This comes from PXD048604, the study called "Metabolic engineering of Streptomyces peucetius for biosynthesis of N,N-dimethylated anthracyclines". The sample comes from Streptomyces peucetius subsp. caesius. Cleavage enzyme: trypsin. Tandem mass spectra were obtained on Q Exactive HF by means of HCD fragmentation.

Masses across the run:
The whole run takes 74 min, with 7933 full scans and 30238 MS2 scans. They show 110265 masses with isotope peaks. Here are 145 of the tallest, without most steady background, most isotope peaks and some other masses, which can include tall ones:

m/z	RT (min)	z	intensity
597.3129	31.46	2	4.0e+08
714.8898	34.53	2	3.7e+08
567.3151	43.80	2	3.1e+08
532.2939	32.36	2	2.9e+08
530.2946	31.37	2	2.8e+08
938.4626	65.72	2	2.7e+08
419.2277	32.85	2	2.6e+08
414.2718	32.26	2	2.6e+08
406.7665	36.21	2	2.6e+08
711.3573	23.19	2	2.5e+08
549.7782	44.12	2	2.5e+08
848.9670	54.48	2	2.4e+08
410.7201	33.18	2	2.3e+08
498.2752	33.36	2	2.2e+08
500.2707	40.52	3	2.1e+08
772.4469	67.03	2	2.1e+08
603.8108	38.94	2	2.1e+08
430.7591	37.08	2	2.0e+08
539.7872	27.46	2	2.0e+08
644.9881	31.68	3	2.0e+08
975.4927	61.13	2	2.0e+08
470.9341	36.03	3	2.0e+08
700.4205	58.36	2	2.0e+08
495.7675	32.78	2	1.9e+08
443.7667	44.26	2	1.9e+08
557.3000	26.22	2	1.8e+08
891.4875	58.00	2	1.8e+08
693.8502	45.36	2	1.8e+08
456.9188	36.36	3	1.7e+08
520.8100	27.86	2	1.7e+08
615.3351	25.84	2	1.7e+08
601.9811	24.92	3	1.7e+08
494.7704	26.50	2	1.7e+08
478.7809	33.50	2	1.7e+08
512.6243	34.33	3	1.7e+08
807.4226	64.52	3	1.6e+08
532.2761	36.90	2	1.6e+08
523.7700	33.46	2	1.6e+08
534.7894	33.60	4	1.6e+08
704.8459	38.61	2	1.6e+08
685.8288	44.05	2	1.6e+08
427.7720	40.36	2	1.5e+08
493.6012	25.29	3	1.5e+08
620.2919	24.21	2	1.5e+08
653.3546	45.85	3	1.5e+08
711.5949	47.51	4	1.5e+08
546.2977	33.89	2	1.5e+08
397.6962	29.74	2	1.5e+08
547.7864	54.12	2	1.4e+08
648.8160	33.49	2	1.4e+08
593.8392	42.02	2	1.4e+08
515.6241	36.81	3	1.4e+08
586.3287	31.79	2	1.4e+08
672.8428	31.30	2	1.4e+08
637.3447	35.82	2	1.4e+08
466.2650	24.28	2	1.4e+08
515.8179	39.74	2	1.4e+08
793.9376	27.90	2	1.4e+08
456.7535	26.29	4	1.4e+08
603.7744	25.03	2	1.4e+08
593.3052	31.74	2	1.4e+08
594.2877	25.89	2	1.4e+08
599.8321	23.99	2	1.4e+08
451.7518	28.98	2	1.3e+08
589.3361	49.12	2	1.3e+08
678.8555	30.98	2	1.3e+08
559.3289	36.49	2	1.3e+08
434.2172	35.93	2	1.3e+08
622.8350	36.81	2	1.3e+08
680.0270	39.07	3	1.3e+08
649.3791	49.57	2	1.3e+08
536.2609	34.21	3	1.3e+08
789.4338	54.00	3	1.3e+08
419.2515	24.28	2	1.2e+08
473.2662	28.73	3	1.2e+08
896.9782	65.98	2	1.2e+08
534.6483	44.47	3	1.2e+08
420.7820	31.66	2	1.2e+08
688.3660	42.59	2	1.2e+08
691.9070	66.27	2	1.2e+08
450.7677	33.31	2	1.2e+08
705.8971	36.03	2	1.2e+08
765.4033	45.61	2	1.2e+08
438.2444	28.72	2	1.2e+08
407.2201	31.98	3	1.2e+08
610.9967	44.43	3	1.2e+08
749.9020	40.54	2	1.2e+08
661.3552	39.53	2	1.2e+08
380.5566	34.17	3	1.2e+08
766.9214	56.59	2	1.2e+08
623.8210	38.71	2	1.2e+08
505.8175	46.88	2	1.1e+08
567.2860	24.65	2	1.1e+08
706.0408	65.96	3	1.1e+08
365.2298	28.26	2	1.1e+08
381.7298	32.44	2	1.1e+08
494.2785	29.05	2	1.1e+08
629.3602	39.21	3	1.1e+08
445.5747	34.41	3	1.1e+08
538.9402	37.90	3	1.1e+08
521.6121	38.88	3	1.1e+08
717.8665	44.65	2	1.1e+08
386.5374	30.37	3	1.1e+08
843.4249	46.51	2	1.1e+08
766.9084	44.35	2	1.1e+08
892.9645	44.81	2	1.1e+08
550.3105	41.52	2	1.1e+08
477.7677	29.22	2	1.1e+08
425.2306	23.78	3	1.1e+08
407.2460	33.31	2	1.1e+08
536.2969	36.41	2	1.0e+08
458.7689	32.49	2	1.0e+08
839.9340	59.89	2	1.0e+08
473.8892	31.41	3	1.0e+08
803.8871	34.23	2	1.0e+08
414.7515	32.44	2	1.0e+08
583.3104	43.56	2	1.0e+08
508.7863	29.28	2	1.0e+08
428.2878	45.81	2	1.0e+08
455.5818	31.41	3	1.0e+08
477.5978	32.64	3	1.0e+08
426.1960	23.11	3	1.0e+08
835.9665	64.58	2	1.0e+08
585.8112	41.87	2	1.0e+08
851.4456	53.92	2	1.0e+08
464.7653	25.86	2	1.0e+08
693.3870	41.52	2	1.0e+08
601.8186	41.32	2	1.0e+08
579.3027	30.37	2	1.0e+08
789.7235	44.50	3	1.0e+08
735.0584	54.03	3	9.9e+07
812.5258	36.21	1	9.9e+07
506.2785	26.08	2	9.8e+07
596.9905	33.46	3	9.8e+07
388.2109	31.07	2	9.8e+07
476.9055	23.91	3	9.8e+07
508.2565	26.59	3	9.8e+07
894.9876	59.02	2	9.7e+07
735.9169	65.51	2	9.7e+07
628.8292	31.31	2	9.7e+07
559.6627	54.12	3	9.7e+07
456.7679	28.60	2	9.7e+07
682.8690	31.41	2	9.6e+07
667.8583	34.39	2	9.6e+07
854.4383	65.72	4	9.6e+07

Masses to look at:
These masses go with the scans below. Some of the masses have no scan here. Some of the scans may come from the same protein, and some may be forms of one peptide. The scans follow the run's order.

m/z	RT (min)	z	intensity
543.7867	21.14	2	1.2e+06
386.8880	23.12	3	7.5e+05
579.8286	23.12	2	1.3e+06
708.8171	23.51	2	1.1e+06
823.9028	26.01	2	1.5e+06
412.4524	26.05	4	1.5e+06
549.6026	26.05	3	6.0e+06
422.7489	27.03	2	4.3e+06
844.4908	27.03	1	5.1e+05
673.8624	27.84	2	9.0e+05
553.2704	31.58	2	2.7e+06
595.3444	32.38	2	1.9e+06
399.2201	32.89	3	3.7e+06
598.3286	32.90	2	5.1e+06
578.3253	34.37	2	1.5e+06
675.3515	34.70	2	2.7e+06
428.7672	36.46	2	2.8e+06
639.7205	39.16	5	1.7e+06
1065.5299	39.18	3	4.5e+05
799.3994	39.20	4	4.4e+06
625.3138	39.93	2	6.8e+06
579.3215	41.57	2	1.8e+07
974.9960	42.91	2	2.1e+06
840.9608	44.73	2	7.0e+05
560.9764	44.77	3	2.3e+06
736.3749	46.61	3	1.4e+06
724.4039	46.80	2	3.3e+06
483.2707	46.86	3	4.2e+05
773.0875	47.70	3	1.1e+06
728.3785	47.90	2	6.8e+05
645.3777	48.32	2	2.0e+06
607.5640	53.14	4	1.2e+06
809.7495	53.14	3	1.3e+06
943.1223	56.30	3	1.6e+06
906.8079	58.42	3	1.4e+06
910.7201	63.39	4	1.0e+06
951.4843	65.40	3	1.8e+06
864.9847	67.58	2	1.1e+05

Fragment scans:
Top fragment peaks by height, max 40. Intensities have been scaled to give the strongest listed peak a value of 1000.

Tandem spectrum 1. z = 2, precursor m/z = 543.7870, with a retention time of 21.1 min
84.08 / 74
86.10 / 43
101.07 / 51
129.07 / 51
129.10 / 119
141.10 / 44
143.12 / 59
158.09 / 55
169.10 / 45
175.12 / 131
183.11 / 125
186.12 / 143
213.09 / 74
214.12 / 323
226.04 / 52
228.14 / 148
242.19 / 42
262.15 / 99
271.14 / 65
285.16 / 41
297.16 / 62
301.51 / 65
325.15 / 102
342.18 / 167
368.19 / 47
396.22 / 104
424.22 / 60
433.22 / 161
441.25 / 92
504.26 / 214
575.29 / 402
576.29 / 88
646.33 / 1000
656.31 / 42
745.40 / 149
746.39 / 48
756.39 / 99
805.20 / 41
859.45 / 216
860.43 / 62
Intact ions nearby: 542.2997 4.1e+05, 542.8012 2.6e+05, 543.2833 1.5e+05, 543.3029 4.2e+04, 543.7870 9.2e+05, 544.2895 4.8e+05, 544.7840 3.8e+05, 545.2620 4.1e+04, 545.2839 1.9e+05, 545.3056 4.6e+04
Peptide call: GAVNVAAAGNSR (prob. 99%)
Source protein: S8 family serine peptidase (OGH68_07940, A0ABY6I347)
Peak identities: a2 = 101.07 | b2 = 129.07 | y1-NH3 = 158.09 | y1 = 175.12 | int. VN-CO = 186.12 | int. VN = 214.12 | b3 = 228.14 | y2 = 262.15 | int. AAAG = 271.14 | int. AVN = 285.16 | b4-NH3 = 325.15 | b4 = 342.18 | b5-NH3 = 424.22 | y4 = 433.22 | b5 = 441.25 | y5 = 504.26 | y6 = 575.29 | y7 = 646.33 | y8 = 745.40 | y9 = 859.45

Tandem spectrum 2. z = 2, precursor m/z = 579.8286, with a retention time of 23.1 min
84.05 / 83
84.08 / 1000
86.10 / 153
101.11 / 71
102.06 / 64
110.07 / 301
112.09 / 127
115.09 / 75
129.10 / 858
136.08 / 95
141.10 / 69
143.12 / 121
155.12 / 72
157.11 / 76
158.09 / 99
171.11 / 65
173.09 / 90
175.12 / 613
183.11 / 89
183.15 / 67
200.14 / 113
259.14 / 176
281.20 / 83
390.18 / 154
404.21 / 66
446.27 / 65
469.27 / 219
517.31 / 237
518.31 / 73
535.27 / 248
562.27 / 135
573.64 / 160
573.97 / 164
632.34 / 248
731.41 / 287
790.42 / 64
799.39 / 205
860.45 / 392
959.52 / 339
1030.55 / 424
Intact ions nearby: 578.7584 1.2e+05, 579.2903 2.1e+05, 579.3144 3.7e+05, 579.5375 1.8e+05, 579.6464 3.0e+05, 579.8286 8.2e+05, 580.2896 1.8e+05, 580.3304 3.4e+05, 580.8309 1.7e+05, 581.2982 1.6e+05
Peptide call: KAVEVDATVAR (prob. 99%)
Peak identities: Imm-E-H2O = 84.05 | Imm-K-NH3 = 84.08 | a1 = 101.11 | Imm-E = 102.06 | Imm-R-NH3 = 112.09 | y1-H2O = 157.11 | y1-NH3 = 158.09 | y1 = 175.12 | b2-NH3 = 183.11 | b2 = 200.14 | b3-H2O = 281.20 | y4 = 446.27 | y5 = 517.31 | y6 = 632.34 | y7 = 731.41 | y8 = 860.45 | y9 = 959.52 | y10 = 1030.55

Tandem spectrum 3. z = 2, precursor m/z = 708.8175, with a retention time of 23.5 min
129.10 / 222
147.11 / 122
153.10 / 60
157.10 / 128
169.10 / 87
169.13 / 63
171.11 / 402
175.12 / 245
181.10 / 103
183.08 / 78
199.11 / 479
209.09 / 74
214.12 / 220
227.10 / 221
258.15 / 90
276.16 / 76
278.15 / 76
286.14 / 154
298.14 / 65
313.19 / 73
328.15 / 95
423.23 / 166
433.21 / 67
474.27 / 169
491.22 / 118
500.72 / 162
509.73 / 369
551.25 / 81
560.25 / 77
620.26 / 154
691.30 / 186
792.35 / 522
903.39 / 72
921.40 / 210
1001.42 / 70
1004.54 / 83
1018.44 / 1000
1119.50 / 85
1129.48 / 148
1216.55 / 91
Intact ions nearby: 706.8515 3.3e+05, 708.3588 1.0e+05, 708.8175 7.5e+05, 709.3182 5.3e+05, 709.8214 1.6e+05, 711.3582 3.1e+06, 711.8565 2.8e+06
Peptide call: (+42.01)-SAPTPETAENSDR (prob. 99%)
Source protein: MoxR family ATPase (OGH68_13705, A0ABY6I616)
Peak identities: int. AP = 169.10 | int. PT-CO = 171.11 | y1 = 175.12 | int. PT-H2O = 181.10 | b2-H2O = 183.08 | int. PT = 199.11 | int. PE-H2O = 209.09 | int. PE = 227.10 | b3 = 298.14 | int. TPE = 328.15 | y4 = 491.22 | y9-H2O^2+ = 500.72 | y9^2+ = 509.73 | y10-H2O^2+ = 551.25 | y10^2+ = 560.25 | y5 = 620.26 | y6 = 691.30 | y7 = 792.35 | y8-H2O = 903.39 | y8 = 921.40 | y9-NH3 = 1001.42 | y9 = 1018.44 | y10 = 1119.50 | y11 = 1216.55

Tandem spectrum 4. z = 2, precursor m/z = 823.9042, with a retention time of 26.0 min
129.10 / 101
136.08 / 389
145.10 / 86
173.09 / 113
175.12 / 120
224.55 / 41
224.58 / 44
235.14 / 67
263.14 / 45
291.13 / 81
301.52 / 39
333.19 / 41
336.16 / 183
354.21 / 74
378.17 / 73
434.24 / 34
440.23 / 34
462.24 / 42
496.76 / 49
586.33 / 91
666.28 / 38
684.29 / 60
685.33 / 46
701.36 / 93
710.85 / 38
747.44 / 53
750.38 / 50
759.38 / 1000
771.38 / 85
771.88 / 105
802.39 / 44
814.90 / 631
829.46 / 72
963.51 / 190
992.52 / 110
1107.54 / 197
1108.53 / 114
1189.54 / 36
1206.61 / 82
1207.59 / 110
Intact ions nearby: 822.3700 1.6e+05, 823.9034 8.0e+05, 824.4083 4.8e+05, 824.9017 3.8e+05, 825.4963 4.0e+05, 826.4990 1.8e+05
Peptide call: EPGREDSETVLTGTR (prob. 99%)
Source protein: Dihydroorotase (pyrC, A0ABY6I269)
Peak identities: y1 = 175.12 | y3 = 333.19 | y4 = 434.24 | b4 = 440.23 | b6-H2O = 666.28 | b6 = 684.29 | y13^2+ = 710.85 | y7 = 747.44 | y14-H2O^2+ = 750.38 | y14^2+ = 759.38 | prec-H2O^2+ = 814.90 | y9 = 963.51 | y11 = 1207.59

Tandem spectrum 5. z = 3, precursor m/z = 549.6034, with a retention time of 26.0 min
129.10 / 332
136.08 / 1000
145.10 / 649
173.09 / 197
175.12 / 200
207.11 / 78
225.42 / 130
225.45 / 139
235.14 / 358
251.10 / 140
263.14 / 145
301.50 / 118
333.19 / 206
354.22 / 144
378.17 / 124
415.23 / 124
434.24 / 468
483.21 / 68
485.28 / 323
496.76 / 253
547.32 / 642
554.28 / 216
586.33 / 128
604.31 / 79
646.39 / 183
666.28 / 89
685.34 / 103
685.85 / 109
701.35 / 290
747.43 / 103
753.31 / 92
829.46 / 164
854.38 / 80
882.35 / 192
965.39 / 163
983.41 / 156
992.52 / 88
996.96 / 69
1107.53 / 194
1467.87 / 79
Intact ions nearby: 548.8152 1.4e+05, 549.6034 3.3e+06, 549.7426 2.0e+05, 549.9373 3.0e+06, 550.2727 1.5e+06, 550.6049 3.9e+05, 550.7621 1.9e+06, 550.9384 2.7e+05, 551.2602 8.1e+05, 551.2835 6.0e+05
The same neutral mass as scan 4, in a different charge state and at about the same time. Shared peaks include that scan's y1, y3, y4 and y7.
Peptide call: EPGREDSETVLTGTR (prob. 90%)
Source protein: Dihydroorotase (pyrC, A0ABY6I269)
Peak identities: y1 = 175.12 | y3 = 333.19 | y4 = 434.24 | y5 = 547.32 | y6 = 646.39 | b6-H2O = 666.28 | y7 = 747.43 | b7-H2O = 753.31 | b8-H2O = 882.35 | b9-H2O = 983.41

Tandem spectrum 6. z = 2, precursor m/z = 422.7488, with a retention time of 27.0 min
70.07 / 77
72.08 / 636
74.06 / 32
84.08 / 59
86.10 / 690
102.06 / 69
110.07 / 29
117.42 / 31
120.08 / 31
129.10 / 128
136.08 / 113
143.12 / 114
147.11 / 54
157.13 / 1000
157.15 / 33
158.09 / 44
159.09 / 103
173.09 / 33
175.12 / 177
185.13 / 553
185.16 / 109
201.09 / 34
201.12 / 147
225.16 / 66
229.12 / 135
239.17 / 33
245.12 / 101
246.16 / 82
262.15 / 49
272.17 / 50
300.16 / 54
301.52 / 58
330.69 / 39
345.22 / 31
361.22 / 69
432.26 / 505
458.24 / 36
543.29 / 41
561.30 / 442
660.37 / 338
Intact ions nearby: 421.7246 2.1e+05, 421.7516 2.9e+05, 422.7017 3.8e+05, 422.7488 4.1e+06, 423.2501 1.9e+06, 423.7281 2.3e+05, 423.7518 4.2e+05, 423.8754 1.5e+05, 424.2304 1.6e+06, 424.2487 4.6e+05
Peptide call: ALVEAVSR (prob. 99%)
Source protein: S8 family serine peptidase (OGH68_07940, A0ABY6I347)
Peak identities: Imm-V = 72.08 | Imm-L/I = 86.10 | Imm-E = 102.06 | a2 = 157.13 | y1-NH3 = 158.09 | int. EA-CO = 173.09 | y1 = 175.12 | b2 = 185.13 | int. EA = 201.09 | int. VE-CO = 201.12 | int. VE = 229.12 | y2-NH3 = 245.12 | y2 = 262.15 | int. VEA = 300.16 | y6^2+ = 330.69 | y3 = 361.22 | y4 = 432.26 | y5-H2O = 543.29 | y5 = 561.30 | y6 = 660.37

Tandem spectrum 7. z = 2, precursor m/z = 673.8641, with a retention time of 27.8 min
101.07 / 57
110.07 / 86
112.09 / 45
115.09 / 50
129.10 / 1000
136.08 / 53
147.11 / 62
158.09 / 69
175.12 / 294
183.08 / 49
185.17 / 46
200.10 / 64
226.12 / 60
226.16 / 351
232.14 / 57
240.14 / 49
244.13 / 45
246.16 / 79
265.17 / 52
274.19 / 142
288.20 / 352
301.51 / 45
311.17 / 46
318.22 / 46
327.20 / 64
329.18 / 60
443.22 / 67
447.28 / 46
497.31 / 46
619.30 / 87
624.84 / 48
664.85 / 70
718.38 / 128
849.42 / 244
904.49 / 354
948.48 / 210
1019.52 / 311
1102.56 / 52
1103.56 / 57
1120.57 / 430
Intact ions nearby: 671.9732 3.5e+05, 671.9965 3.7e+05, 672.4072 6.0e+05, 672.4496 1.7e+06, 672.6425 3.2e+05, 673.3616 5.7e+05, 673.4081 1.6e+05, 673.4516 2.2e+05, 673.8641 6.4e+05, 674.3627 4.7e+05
Peptide call: PKTAVMVSEEVR picked at isotope +1 (prob. 99%)
Peak identities: Imm-R-NH3 = 112.09 | y1-NH3 = 158.09 | y1 = 175.12 | b2 = 226.16 | y2 = 274.19 | b3 = 327.20 | b5 = 497.31 | y5 = 619.30 | y11^2+ = 624.84 | prec-NH3^2+ = 664.85 | y6 = 718.38 | y7 = 849.42 | y8 = 948.48 | y9 = 1019.52 | y10-H2O = 1102.56 | y10-H2O M+1 = 1103.56 | y10 = 1120.57

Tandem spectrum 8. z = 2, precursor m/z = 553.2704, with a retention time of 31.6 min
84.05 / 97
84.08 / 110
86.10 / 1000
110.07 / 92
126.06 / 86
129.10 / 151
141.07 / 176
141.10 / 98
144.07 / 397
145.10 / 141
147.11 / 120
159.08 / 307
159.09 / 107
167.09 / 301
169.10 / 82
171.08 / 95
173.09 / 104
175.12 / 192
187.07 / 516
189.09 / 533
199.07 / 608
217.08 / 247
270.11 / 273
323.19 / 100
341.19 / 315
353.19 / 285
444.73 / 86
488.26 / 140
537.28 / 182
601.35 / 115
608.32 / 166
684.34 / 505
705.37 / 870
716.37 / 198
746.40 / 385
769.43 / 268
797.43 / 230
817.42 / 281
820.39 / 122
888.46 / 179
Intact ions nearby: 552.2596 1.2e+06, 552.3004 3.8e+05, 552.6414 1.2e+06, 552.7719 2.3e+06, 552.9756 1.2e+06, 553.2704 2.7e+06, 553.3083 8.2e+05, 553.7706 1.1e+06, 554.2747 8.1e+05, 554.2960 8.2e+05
Peptide call: GEVDPAGFASR (prob. 99%)
Source protein: Dihydroorotase (pyrC, A0ABY6I269)
Peak identities: Imm-E-H2O = 84.05 | a2 = 159.08 | y1 = 175.12 | b2 = 187.07 | y7^2+ = 353.19 | y5 = 537.28 | y6 = 608.32 | y7 = 705.37 | y8 = 820.39

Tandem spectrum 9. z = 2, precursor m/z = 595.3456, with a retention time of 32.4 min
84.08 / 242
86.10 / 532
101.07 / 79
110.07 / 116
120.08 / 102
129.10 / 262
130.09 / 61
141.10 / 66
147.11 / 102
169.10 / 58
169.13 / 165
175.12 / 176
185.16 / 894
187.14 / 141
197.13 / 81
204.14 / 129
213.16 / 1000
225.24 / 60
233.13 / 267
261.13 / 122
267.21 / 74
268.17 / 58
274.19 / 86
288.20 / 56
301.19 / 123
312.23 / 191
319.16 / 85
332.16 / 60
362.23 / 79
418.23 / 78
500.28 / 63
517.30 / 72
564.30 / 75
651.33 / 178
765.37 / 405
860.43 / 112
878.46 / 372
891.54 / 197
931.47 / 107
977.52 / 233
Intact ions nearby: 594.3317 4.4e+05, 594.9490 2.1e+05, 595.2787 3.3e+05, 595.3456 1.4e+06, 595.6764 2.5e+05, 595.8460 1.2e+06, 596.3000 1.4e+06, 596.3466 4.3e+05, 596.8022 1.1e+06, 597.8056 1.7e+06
Peptide call: VLVLNSGSSSVK (prob. 99%)
Source protein: Acetate kinase (ackA, A0ABY6IBV2)
Peak identities: Imm-K-NH3 = 84.08 | Imm-L/I = 86.10 | y1-H2O = 129.10 | y1-NH3 = 130.09 | y1 = 147.11 | a2 = 185.16 | b2 = 213.16 | b3 = 312.23 | y6 = 564.30 | y7 = 651.33 | y8 = 765.37 | y9 = 878.46 | y10 = 977.52

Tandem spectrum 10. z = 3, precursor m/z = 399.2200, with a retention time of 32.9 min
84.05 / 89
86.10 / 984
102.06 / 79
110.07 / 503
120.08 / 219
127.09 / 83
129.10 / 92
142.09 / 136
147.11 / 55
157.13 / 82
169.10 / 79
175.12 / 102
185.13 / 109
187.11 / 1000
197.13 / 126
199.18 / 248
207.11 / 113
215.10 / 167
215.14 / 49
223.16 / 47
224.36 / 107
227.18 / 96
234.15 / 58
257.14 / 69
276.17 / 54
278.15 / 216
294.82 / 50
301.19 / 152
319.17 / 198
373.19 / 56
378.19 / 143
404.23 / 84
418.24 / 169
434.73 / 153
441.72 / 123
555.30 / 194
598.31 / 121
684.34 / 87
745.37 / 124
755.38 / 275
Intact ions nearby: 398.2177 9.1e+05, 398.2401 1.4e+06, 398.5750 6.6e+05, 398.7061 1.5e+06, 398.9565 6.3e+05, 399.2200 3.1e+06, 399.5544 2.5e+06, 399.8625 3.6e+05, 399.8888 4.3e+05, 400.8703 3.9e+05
Peptide call: DVLLAEHVGSR (prob. 99%)
Source protein: Dihydroorotase (pyrC, A0ABY6I269)
Peak identities: Imm-E-H2O = 84.05 | Imm-L/I = 86.10 | Imm-E = 102.06 | Imm-H = 110.07 | int. LA-CO = 157.13 | y1 = 175.12 | int. LA = 185.13 | a2 = 187.11 | int. LL-CO = 199.18 | b2 = 215.10 | int. LL = 227.18 | y5^2+ = 278.15 | y3 = 319.17 | y7^2+ = 378.19 | y4 = 418.24 | y8^2+ = 434.73 | y5 = 555.30 | y6 = 684.34 | y7 = 755.38

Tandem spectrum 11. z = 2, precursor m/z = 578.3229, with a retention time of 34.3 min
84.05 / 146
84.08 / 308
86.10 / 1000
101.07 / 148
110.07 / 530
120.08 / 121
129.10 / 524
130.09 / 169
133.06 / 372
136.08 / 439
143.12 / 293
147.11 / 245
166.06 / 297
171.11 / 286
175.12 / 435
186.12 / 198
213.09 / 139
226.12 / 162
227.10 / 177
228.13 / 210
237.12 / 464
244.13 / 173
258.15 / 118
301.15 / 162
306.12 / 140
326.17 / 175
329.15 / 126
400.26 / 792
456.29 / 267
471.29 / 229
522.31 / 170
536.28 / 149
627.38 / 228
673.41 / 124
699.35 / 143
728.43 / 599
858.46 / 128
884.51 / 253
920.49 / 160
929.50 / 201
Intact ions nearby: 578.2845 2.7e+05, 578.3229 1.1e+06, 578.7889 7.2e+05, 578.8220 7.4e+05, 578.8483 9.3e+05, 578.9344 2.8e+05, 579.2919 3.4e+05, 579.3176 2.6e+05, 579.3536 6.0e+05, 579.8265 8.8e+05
Peptide call: N(+0.98)GVGVTGVAPGVK (prob. 98%)
Source protein: S8 family serine peptidase (OGH68_07940, A0ABY6I347)
Peak identities: Imm-K-NH3 = 84.08 | y1-H2O = 129.10 | y1-NH3 = 130.09 | y1 = 147.11 | int. APG = 226.12 | int. GVA = 228.13 | a3 = 244.13 | int. GVT = 258.15 | a4 = 301.15 | b4 = 329.15 | y4 = 400.26 | y5 = 471.29 | y7 = 627.38 | y8 = 728.43 | y10 = 884.51

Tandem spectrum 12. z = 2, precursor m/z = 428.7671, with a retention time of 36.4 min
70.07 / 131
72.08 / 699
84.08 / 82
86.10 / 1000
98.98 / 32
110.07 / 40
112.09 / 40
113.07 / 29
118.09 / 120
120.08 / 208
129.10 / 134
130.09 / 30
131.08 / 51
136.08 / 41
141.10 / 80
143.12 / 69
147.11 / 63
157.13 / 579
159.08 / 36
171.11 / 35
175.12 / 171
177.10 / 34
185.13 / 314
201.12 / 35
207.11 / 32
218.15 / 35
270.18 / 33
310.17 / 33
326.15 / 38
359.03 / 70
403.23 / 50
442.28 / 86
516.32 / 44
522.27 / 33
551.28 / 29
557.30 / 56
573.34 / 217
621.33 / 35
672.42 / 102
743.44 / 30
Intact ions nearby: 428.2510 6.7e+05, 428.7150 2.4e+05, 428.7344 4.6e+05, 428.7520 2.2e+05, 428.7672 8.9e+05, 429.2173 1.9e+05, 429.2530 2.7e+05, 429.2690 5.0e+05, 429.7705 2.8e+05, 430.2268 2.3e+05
Peptide call: LAVGLVER (prob. 99%)
Source protein: Acetate kinase (ackA, A0ABY6IBV2)
Peak identities: Imm-V = 72.08 | Imm-L/I = 86.10 | Imm-R-NH3 = 112.09 | int. AV-CO = 143.12 | a2 = 157.13 | int. AV = 171.11 | y1 = 175.12 | b2 = 185.13 | int. VGL = 270.18 | y3 = 403.23 | y4 = 516.32 | y5 = 573.34 | y7 = 743.44

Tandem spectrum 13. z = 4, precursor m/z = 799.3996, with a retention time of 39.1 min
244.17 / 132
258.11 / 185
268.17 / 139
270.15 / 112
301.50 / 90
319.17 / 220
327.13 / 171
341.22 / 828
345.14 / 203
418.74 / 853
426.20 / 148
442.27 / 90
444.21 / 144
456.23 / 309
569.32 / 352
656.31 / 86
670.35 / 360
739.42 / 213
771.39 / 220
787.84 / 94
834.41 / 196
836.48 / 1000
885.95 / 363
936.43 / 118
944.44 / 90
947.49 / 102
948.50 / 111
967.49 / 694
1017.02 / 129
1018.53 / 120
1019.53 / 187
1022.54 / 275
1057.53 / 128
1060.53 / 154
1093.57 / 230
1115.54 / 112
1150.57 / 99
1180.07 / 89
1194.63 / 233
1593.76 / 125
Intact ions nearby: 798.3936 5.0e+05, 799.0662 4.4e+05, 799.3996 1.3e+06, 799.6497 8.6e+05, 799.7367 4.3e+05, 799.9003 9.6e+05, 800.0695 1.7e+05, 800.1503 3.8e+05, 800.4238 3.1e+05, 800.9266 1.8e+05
Peptide call: LVGC(+57.02)EPAGHGIETGEHAATLTAGEPGILHGSR (prob. 90%)
Source protein: tryptophan synthase (trpB, A0MZ12)
Peak identities: int. AGE = 258.11 | int. PGI = 268.17 | y3 = 319.17 | y8^2+ = 418.74 | y4 = 456.23 | y5 = 569.32 | b6 = 656.31 | y7 = 739.42 | y8 = 836.48 | b19^2+ = 944.44 | y9-NH3 = 948.50 | y10 = 1022.54 | y11 = 1093.57 | b23^2+ = 1115.54 | b24^2+ = 1180.07 | y12 = 1194.63

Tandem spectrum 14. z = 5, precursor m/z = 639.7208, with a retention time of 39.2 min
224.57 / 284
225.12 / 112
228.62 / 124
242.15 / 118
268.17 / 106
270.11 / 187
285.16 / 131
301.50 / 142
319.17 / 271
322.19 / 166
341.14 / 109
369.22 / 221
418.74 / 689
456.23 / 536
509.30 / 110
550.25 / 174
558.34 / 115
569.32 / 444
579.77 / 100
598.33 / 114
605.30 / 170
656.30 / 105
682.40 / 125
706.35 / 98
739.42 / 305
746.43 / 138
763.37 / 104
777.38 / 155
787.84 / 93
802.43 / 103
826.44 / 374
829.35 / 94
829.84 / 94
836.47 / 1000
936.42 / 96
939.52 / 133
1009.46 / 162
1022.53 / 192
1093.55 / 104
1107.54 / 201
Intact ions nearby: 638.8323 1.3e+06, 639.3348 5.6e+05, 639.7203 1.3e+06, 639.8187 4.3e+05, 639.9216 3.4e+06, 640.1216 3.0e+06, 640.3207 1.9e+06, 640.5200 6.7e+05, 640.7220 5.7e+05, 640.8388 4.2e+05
The same neutral mass as scan 13, in a different charge state and at about the same time. The peaks in common include that scan's b6, y3, y4, y5, y7, y8, y8^2+ and y10.
Peptide call: LVGC(+57.02)EPAGHGIETGEHAATLTAGEPGILHGSR (prob. 90%)
Source protein: tryptophan synthase (trpB, A0MZ12)
Peak identities: y4^2+ = 228.62 | int. PGI = 268.17 | y5^2+ = 285.16 | y3 = 319.17 | int. GEPG = 341.14 | y8^2+ = 418.74 | y4 = 456.23 | y5 = 569.32 | b6 = 656.30 | y6 = 682.40 | y7 = 739.42 | y8 = 836.47 | y10 = 1022.53

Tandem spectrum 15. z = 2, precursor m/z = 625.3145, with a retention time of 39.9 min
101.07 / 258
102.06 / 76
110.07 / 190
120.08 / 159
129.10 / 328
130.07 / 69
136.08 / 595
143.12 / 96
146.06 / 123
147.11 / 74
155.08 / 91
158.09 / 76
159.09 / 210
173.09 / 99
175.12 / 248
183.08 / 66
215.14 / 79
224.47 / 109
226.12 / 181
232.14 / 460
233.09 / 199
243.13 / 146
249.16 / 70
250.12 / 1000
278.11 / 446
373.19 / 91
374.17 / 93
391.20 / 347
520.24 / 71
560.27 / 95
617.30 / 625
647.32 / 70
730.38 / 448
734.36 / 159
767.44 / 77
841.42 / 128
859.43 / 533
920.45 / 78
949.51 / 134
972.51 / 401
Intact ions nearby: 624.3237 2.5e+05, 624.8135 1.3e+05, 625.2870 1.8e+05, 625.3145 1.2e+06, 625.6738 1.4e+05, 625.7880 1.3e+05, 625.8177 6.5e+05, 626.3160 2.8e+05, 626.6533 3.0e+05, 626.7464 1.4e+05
Peptide call: NYLEIGVNDGR (prob. 99%)
Source protein: Class I SAM-dependent methyltransferase (OGH68_11760, A0ABY6I8K3)
Peak identities: Imm-E = 102.06 | Imm-Y = 136.08 | y1-NH3 = 158.09 | y1 = 175.12 | int. LE-CO = 215.14 | y2 = 232.14 | int. LE = 243.13 | a2 = 250.12 | b2 = 278.11 | b3-H2O = 373.19 | b3-NH3 = 374.17 | b3 = 391.20 | b4 = 520.24 | y5 = 560.27 | y6 = 617.30 | y7 = 730.38 | y8-H2O = 841.42 | y8 = 859.43 | y9 = 972.51

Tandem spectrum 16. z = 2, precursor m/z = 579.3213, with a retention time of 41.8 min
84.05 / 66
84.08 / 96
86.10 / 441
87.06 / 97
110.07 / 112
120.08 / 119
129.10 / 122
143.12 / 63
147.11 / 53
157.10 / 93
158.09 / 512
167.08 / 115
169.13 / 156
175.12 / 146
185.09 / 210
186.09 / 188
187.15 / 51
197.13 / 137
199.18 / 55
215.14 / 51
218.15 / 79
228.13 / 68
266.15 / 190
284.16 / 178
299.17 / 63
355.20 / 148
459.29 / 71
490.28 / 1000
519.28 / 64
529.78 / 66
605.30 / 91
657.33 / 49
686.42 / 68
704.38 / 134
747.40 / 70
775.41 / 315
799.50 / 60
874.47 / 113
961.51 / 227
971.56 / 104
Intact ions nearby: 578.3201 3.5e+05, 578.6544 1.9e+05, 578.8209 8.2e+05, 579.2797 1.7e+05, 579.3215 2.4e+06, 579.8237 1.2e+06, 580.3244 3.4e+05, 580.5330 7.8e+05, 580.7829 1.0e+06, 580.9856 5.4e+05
Peptide call: VPSVAVDPAFR (prob. 99%)
Source protein: Class I SAM-dependent methyltransferase (OGH68_11760, A0ABY6I8K3)
Peak identities: Imm-F = 120.08 | int. PS-CO = 157.10 | y1-NH3 = 158.09 | int. PS-H2O = 167.08 | a2 = 169.13 | y1 = 175.12 | int. PS = 185.09 | b2 = 197.13 | b3-H2O = 266.15 | b3 = 284.16 | int. PSVA = 355.20 | y4 = 490.28 | y10^2+ = 529.78 | y5 = 605.30 | y6 = 704.38 | b8-H2O = 747.40 | y7 = 775.41 | y8 = 874.47 | y9 = 961.51

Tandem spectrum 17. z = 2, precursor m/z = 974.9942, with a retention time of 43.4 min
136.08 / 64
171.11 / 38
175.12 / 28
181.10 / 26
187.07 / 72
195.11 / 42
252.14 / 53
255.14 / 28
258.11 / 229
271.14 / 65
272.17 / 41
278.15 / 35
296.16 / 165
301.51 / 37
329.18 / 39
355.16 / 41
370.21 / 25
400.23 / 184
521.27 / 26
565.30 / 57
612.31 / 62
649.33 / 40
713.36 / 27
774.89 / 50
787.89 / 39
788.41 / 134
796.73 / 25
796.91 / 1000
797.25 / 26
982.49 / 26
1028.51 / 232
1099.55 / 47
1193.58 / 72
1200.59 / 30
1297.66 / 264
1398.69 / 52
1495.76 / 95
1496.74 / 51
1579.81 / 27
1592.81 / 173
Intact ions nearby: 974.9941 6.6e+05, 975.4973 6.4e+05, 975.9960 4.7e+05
Peptide call: ADAVPPTPTAPFATPDQPR (prob. 99%)
Peak identities: int. AV = 171.11 | y1 = 175.12 | b2 = 187.07 | int. PP = 195.11 | y2-NH3 = 255.14 | b3 = 258.11 | y2 = 272.17 | int. PPT-H2O = 278.15 | int. PPT = 296.16 | y3 = 400.23 | int. PPTPTA = 565.30 | y5 = 612.31 | y12^2+ = 649.33 | y6 = 713.36 | y15-H2O^2+ = 787.89 | y15^2+ = 796.91 | y9 = 1028.51 | y10 = 1099.55 | y11 = 1200.59 | y12 = 1297.66 | y13 = 1398.69 | y14 = 1495.76 | y15 = 1592.81

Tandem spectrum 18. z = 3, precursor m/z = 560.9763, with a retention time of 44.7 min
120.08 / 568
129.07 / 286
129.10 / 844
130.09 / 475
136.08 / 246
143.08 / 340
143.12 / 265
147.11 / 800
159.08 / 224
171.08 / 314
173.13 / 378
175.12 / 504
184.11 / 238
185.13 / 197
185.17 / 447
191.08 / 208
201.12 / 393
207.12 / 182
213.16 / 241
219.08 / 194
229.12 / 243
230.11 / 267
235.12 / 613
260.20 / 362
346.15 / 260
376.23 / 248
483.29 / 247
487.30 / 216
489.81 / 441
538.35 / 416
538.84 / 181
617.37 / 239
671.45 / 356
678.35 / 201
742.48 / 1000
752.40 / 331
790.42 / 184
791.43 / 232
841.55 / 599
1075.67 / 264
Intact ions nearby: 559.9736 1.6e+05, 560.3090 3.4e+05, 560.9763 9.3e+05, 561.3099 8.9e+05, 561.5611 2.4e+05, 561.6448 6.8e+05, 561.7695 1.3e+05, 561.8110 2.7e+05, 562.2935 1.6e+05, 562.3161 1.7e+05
Peptide call: AGTSMASPHVAGVAALIK (prob. 99%)
Source protein: S8 family serine peptidase (OGH68_07940, A0ABY6I347)
Peak identities: b2 = 129.07 | y1-H2O = 129.10 | y1-NH3 = 130.09 | y1 = 147.11 | b3 = 230.11 | y2 = 260.20 | y10^2+ = 489.81 | y13^2+ = 617.37 | y7 = 671.45 | y8 = 742.48 | y9 = 841.55 | y11 = 1075.67

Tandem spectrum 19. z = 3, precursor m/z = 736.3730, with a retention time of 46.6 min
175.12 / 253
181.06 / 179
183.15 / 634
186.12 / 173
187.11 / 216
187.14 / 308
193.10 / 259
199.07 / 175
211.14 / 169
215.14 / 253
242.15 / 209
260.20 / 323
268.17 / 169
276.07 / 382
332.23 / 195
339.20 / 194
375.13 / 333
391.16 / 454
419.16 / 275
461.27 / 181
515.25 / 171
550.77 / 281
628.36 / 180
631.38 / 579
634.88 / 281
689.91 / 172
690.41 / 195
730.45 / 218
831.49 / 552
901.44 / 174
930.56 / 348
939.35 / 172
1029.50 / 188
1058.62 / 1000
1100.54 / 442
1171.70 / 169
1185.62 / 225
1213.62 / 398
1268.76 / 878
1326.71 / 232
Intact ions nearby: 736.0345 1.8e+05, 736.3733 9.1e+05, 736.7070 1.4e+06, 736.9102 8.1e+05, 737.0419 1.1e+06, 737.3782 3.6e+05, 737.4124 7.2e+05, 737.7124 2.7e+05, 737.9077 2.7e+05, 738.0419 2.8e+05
Peptide call: ESGYC(+57.02)DVQPIGAVTVGLEGKK (prob. 90%)
Source protein: Dihydroorotase (pyrC, A0ABY6I269)
Peak identities: int. PI-CO = 183.15 | int. GK = 186.12 | b2-H2O = 199.07 | int. PI = 211.14 | int. IGA = 242.15 | int. PIG = 268.17 | int. C(+57.02)D = 276.07 | y3 = 332.23 | int. QPI = 339.20 | int. C(+57.02)DV = 375.13 | b4-H2O = 419.16 | y4 = 461.27 | y6 = 631.38 | y13^2+ = 634.88 | y14-H2O^2+ = 689.91 | y14-NH3^2+ = 690.41 | y7 = 730.45 | y8 = 831.49 | y9 = 930.56 | b8 = 939.35 | y11 = 1058.62 | y12 = 1171.70 | y13 = 1268.76
Further peaks fit a co-eluting peptide: SRDDLQSVQALLK (2+), giving y2 = 260.20 | b9 = 1029.50 | b10 = 1100.54 | b11 = 1213.62 | b12 = 1326.71

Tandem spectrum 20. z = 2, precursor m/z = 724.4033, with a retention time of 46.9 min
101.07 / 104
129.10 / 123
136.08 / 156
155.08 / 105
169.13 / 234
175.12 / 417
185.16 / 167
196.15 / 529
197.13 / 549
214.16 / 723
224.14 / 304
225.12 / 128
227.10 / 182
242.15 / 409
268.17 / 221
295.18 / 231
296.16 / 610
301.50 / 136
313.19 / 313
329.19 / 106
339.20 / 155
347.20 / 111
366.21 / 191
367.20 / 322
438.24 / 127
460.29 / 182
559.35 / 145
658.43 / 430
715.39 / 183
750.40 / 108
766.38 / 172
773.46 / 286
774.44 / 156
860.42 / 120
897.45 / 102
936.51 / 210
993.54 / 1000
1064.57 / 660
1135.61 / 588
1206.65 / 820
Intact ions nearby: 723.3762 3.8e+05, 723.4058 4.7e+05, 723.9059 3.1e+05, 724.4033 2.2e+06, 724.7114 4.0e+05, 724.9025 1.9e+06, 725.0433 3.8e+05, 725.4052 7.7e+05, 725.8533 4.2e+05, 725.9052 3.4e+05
Peptide call: QLAAAGYDVVLTAR (prob. 99%)
Peak identities: a1 = 101.07 | Imm-Y = 136.08 | y1 = 175.12 | a2 = 214.16 | b2-H2O = 224.14 | b2-NH3 = 225.12 | b2 = 242.15 | b3-H2O = 295.18 | b3-NH3 = 296.16 | b3 = 313.19 | y3-H2O = 329.19 | y3 = 347.20 | b4-H2O = 366.21 | b4-NH3 = 367.20 | b5-NH3 = 438.24 | y4 = 460.29 | y5 = 559.35 | y6 = 658.43 | prec-H2O^2+ = 715.39 | y7 = 773.46 | y8 = 936.51 | y9 = 993.54 | y10 = 1064.57 | y11 = 1135.61 | y12 = 1206.65

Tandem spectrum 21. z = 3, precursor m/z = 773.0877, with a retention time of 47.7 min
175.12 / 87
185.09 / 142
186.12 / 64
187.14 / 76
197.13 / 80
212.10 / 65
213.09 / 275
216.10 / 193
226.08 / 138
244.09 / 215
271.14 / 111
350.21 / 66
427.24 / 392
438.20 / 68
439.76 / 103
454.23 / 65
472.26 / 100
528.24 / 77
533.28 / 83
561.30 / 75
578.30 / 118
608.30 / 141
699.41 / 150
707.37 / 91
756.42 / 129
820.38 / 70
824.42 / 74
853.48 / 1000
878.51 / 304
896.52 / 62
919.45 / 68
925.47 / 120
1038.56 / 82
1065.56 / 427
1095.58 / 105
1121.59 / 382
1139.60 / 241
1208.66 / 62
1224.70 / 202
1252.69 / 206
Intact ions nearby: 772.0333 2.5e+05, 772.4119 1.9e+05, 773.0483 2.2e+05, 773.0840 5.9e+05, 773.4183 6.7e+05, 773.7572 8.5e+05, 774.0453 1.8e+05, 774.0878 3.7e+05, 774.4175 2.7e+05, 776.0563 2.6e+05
Peptide call: NEPVRVETITIPDPGPGEAVVK (prob. 90%)
Source protein: S-(Hydroxymethyl)mycothiol dehydrogenase (OGH68_07095, A0ABY6I2P6)
Peak identities: int. PD-CO = 185.09 | int. PV = 197.13 | int. GPG = 212.10 | int. PD = 213.09 | a2 = 216.10 | b2-H2O = 226.08 | b2 = 244.09 | y7^2+ = 350.21 | y9^2+ = 427.24 | int. PGPGE = 438.20 | b8-H2O^2+ = 454.23 | y11^2+ = 533.28 | b10-H2O^2+ = 561.30 | y7 = 699.41 | y8 = 756.42 | b7 = 824.42 | y9 = 853.48 | b8 = 925.47 | b9 = 1038.56 | y11 = 1065.56 | b10-H2O = 1121.59 | b10 = 1139.60 | a11 = 1224.70 | b11 = 1252.69

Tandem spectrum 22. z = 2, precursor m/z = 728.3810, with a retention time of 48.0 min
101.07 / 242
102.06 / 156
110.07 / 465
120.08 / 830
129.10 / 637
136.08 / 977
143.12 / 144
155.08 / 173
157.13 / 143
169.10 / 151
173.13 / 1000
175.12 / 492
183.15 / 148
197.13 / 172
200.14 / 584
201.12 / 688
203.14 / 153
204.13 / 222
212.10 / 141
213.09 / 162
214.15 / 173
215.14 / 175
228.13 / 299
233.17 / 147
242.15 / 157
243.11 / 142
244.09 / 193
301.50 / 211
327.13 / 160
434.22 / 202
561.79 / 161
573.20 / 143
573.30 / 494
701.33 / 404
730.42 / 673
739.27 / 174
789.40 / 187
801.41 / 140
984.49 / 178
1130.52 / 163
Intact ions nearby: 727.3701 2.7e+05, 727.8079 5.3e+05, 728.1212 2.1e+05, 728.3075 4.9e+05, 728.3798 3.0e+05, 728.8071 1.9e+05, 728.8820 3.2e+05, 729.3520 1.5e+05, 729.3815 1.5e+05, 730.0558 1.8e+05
Peptide call: no peptide assigned

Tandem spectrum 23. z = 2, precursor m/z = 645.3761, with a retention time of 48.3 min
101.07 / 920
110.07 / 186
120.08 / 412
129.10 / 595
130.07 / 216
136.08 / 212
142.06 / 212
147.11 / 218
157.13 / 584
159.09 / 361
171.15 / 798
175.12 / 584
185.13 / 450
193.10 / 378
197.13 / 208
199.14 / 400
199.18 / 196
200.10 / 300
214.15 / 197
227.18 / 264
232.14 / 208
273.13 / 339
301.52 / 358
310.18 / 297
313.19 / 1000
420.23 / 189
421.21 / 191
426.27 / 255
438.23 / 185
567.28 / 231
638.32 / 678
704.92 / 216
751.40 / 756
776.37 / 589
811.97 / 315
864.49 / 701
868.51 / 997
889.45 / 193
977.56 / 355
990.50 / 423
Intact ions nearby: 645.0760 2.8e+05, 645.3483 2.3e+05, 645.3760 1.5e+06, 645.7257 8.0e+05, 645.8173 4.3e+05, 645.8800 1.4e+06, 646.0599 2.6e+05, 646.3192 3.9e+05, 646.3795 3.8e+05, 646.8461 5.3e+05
Peptide call: LAQLLLAEQYK (prob. 99%)
Source protein: Chorismate dehydratase (mqnA, A0ABY6I9T3)
Peak identities: Imm-Q = 101.07 | y1-H2O = 129.10 | Imm-Y = 136.08 | y1 = 147.11 | a2 = 157.13 | b2 = 185.13 | y2 = 310.18 | b3 = 313.19 | y3-H2O = 420.23 | y3-NH3 = 421.21 | b4 = 426.27 | y3 = 438.23 | y4 = 567.28 | y5 = 638.32 | y6 = 751.40 | y7 = 864.49 | y8 = 977.56

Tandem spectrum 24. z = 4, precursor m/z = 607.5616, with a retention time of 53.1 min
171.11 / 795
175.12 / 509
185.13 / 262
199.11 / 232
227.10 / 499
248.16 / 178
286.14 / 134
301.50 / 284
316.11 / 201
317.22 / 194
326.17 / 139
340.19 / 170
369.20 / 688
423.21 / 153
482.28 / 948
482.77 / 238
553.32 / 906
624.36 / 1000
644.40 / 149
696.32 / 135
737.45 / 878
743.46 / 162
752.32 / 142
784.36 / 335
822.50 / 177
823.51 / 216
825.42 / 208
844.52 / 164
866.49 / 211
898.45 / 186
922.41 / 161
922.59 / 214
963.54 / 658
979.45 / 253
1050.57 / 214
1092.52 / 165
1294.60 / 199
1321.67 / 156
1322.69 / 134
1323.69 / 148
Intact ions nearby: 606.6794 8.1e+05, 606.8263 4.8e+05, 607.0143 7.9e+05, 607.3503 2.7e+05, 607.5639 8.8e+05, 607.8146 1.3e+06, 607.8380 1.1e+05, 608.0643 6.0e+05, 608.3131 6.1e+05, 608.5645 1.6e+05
Peptide call: AVADELAHDGLGLDSPELAAIGHR (prob. 99%)
Source protein: Acetate kinase (ackA, A0ABY6IBV2)
Peak identities: b2 = 171.11 | y1 = 175.12 | int. LA = 185.13 | int. PE-CO = 199.11 | int. PE = 227.10 | int. VAD = 286.14 | int. ADE = 316.11 | int. PEL = 340.19 | y3 = 369.20 | y4 = 482.28 | y5 = 553.32 | y6 = 624.36 | y7 = 737.45 | y8 = 866.49 | y9 = 963.54 | b10 = 979.45 | y10 = 1050.57 | b11 = 1092.52

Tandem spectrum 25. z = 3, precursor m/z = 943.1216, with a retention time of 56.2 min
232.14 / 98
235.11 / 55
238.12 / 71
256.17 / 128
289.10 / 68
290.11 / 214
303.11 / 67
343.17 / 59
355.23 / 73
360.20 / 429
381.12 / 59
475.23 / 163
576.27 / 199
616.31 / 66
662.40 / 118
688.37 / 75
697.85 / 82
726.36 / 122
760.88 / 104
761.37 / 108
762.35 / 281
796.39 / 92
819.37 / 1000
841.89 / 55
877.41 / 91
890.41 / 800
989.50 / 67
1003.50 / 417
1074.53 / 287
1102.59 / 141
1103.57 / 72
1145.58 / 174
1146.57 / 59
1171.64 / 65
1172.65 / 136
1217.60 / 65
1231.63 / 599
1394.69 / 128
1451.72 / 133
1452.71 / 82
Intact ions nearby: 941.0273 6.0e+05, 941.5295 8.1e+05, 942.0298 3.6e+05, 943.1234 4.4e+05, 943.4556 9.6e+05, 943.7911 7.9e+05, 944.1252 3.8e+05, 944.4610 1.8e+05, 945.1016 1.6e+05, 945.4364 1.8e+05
Peptide call: ALAVVAHPDDLEYGC(+57.02)AAAIAGWTDQGR (prob. 99%)
Peak identities: y2 = 232.14 | y4^2+ = 238.12 | b3 = 256.17 | int. GC(+57.02)A = 289.10 | int. C(+57.02)AA = 303.11 | y3-NH3 = 343.17 | b4 = 355.23 | y3 = 360.20 | int. YGC(+57.02) = 381.12 | y4 = 475.23 | y5 = 576.27 | b12^2+ = 616.31 | b7 = 662.40 | b13^2+ = 697.85 | b14^2+ = 726.36 | y6 = 762.35 | y7 = 819.37 | b16^2+ = 841.89 | b17^2+ = 877.41 | y8 = 890.41 | b10 = 989.50 | y9 = 1003.50 | y10 = 1074.53 | b11 = 1102.59 | y11 = 1145.58 | b12 = 1231.63 | b13 = 1394.69 | b14 = 1451.72

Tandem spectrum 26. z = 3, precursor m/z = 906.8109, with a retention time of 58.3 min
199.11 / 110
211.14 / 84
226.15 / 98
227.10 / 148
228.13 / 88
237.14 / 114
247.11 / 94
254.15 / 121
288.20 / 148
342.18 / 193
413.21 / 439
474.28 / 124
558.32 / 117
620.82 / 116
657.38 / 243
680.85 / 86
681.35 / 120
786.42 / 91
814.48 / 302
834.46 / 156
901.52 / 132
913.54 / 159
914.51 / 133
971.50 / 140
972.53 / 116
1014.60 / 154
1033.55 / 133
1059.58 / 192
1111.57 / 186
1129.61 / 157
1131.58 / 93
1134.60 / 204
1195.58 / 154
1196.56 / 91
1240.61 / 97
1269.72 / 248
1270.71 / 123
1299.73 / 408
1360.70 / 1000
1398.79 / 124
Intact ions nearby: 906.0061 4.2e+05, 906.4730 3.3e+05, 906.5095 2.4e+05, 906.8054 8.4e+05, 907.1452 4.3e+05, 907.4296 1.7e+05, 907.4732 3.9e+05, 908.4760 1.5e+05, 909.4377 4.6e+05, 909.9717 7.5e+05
Peptide call: VHHALVEQGWTVPETQANFVWLR picked at isotope +1 (prob. 99%)
Peak identities: b2 = 237.14 | y2 = 288.20 | y3 = 474.28 | b5 = 558.32 | b11-H2O^2+ = 620.82 | b6 = 657.38 | y11^2+ = 680.85 | y11^2+ M+1 = 681.35 | b7 = 786.42 | y6 = 834.46 | b9 = 971.50 | y8 = 1033.55 | y9 = 1134.60 | b11-H2O = 1240.61 | y11 = 1360.70

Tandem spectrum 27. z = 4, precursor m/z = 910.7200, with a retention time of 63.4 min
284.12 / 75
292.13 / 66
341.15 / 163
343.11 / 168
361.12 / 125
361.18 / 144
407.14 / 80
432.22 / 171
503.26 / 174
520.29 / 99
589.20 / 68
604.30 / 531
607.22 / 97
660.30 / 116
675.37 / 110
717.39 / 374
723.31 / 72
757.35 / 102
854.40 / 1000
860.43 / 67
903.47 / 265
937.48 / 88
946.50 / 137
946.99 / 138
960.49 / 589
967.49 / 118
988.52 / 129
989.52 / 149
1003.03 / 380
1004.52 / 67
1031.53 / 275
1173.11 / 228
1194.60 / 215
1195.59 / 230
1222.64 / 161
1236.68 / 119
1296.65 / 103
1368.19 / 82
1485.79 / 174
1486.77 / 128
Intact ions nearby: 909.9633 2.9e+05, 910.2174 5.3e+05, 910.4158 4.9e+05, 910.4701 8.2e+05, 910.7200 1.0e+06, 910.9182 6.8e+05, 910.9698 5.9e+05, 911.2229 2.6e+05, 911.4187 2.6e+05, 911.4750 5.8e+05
Peptide call: no reliable match
Several fragments fit a peptide of similar m/z: EAC(+57.02)YTLDLPPHEFDL (2+), giving b3 = 361.12 | y5 = 660.30 | y6 = 757.35 | y7 = 854.40 | y8 = 967.49 | y10 = 1195.59 | y11 = 1296.65

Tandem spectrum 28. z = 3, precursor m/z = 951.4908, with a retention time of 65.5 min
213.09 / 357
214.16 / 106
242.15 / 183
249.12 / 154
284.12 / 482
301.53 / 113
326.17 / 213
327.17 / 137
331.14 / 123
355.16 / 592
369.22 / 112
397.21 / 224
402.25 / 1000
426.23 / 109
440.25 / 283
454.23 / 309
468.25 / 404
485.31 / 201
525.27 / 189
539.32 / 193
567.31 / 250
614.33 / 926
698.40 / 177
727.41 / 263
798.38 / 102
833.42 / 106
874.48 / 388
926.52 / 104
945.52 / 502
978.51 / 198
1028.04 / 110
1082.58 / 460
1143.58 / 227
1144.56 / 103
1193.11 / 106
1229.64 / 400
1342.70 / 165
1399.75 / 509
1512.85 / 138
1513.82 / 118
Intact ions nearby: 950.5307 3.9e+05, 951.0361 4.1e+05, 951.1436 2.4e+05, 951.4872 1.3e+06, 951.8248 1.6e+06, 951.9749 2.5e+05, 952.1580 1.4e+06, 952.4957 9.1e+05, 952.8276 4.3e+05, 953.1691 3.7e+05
Peptide call: LPDAAVAC(+57.02)VGGGSNAIGLFHAFIPDAGVR (prob. 99%)
Source protein: tryptophan synthase (trpB, A0MZ12)
Peak identities: int. PD = 213.09 | int. AAV = 242.15 | int. PDA = 284.12 | b3 = 326.17 | int. VAC(+57.02) = 331.14 | int. PDAA = 355.16 | a4 = 369.22 | b4 = 397.21 | y4 = 402.25 | a5 = 440.25 | int. PDAAV = 454.23 | b5 = 468.25 | int. PDAAVA = 525.27 | b6 = 567.31 | y6 = 614.33 | y7 = 727.41 | b8 = 798.38 | y8 = 874.48 | y9 = 945.52 | y20^2+ = 978.51 | y21^2+ = 1028.04 | y10 = 1082.58 | y23^2+ = 1143.58 | y24^2+ = 1193.11 | y11 = 1229.64 | y13 = 1399.75

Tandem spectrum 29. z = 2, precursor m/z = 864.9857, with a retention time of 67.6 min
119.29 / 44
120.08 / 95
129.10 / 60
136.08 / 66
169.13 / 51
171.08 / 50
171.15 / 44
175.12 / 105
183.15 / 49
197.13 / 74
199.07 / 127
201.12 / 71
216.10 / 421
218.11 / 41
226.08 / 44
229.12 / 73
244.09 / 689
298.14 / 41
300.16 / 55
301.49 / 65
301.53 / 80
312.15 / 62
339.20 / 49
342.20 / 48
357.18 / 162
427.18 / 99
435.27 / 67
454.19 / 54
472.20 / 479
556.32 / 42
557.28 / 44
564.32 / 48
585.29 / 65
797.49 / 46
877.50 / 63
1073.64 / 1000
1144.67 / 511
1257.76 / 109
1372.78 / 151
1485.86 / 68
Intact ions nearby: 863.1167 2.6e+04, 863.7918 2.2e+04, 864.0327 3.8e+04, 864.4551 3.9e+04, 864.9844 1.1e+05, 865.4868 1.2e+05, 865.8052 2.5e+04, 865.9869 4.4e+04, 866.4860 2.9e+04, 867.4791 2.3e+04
Peptide call: (+57.02)-GELDIAPVTLVEFLR (prob. 55%); GE(+57.02)LDIAPVTLVEFLR (prob. 15%); something unlisted (prob. 30%)
Source protein: Chorismate dehydratase (mqnA, A0ABY6I9T3), if the peptide is right
Peak identities (first sequence): Imm-F = 120.08 | int. PV-CO = 169.13 | y1 = 175.12 | int. PV = 197.13 | int. VT = 201.12 | a2 = 216.10 | b2-H2O = 226.08 | int. LD = 229.12 | b2 = 244.09 | int. DIA = 300.16 | int. LDI = 342.20 | b3 = 357.18 | y3 = 435.27 | b4-H2O = 454.19 | b4 = 472.20 | y4 = 564.32 | b5 = 585.29 | y7 = 877.50 | y9 = 1073.64 | y10 = 1144.67 | y11 = 1257.76 | y12 = 1372.78 | y13 = 1485.86

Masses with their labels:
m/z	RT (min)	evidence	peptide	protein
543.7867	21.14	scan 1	GAVNVAAAGNSR	S8 family serine peptidase (A0ABY6I347)
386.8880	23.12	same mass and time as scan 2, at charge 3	KAVEVDATVAR	-
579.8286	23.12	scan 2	KAVEVDATVAR	-
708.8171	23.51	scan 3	(+42.01)-SAPTPETAENSDR	MoxR family ATPase (A0ABY6I616)
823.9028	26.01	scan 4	EPGREDSETVLTGTR	pyrC
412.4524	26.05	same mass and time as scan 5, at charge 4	EPGREDSETVLTGTR	pyrC
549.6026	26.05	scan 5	EPGREDSETVLTGTR	pyrC
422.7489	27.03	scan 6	ALVEAVSR	S8 family serine peptidase (A0ABY6I347)
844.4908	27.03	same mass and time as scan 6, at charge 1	ALVEAVSR	S8 family serine peptidase (A0ABY6I347)
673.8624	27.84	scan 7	PKTAVMVSEEVR picked at isotope +1	-
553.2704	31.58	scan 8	GEVDPAGFASR	pyrC
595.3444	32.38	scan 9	VLVLNSGSSSVK	ackA
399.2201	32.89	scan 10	DVLLAEHVGSR	pyrC
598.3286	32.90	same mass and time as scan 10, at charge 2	DVLLAEHVGSR	pyrC
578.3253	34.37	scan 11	N(+0.98)GVGVTGVAPGVK	S8 family serine peptidase (A0ABY6I347)
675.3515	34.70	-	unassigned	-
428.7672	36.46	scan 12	LAVGLVER	ackA
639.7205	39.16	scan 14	LVGC(+57.02)EPAGHGIETGEHAATLTAGEPGILHGSR	trpB
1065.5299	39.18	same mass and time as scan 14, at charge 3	LVGC(+57.02)EPAGHGIETGEHAATLTAGEPGILHGSR	trpB
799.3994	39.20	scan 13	LVGC(+57.02)EPAGHGIETGEHAATLTAGEPGILHGSR	trpB
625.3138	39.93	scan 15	NYLEIGVNDGR	Class I SAM-dependent methyltransferase (A0ABY6I8K3)
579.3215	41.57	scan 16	VPSVAVDPAFR	Class I SAM-dependent methyltransferase (A0ABY6I8K3)
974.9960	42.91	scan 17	ADAVPPTPTAPFATPDQPR	-
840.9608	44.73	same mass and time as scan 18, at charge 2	AGTSMASPHVAGVAALIK	S8 family serine peptidase (A0ABY6I347)
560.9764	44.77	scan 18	AGTSMASPHVAGVAALIK	S8 family serine peptidase (A0ABY6I347)
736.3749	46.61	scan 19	ESGYC(+57.02)DVQPIGAVTVGLEGKK	pyrC
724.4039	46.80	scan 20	QLAAAGYDVVLTAR	-
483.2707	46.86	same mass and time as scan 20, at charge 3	QLAAAGYDVVLTAR	-
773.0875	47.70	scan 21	NEPVRVETITIPDPGPGEAVVK	S-(Hydroxymethyl)mycothiol dehydrogenase (A0ABY6I2P6)
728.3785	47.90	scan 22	unassigned	-
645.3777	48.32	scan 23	LAQLLLAEQYK	mqnA
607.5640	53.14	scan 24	AVADELAHDGLGLDSPELAAIGHR	ackA
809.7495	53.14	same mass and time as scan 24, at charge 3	AVADELAHDGLGLDSPELAAIGHR	ackA
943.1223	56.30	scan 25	ALAVVAHPDDLEYGC(+57.02)AAAIAGWTDQGR	-
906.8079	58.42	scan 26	VHHALVEQGWTVPETQANFVWLR picked at isotope +1	-
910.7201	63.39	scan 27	unassigned	-
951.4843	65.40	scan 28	LPDAAVAC(+57.02)VGGGSNAIGLFHAFIPDAGVR	trpB
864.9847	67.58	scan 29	(+57.02)-GELDIAPVTLVEFLR (uncertain)	mqnA, if the peptide is right

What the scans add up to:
- Scans 1, 6, 11 and 18: 4 peptides of S8 family serine peptidase (OGH68_07940, A0ABY6I347). These scans cover residues 238-250, 304-311, 320-331 and 429-446 of its 509 residues.
- Scans 4, 5, 8, 10 and 19: 4 peptides of Dihydroorotase (pyrC, A0ABY6I269). These scans cover residues 61-75, 110-130, 215-225 and 386-396 of its 428 residues.
- Scans 9, 12 and 24: 3 peptides of Acetate kinase (ackA, A0ABY6IBV2). These scans cover residues 6-17, 29-36 and 71-94 of its 400 residues.
- Scans 13, 14 and 28: 2 peptides of tryptophan synthase (trpB, A0MZ12). These scans cover residues 110-170 of its 190 residues.
- Scans 15 and 16: 2 peptides of Class I SAM-dependent methyltransferase (OGH68_11760, A0ABY6I8K3). These scans cover residues 18-28 and 35-45 of its 264 residues.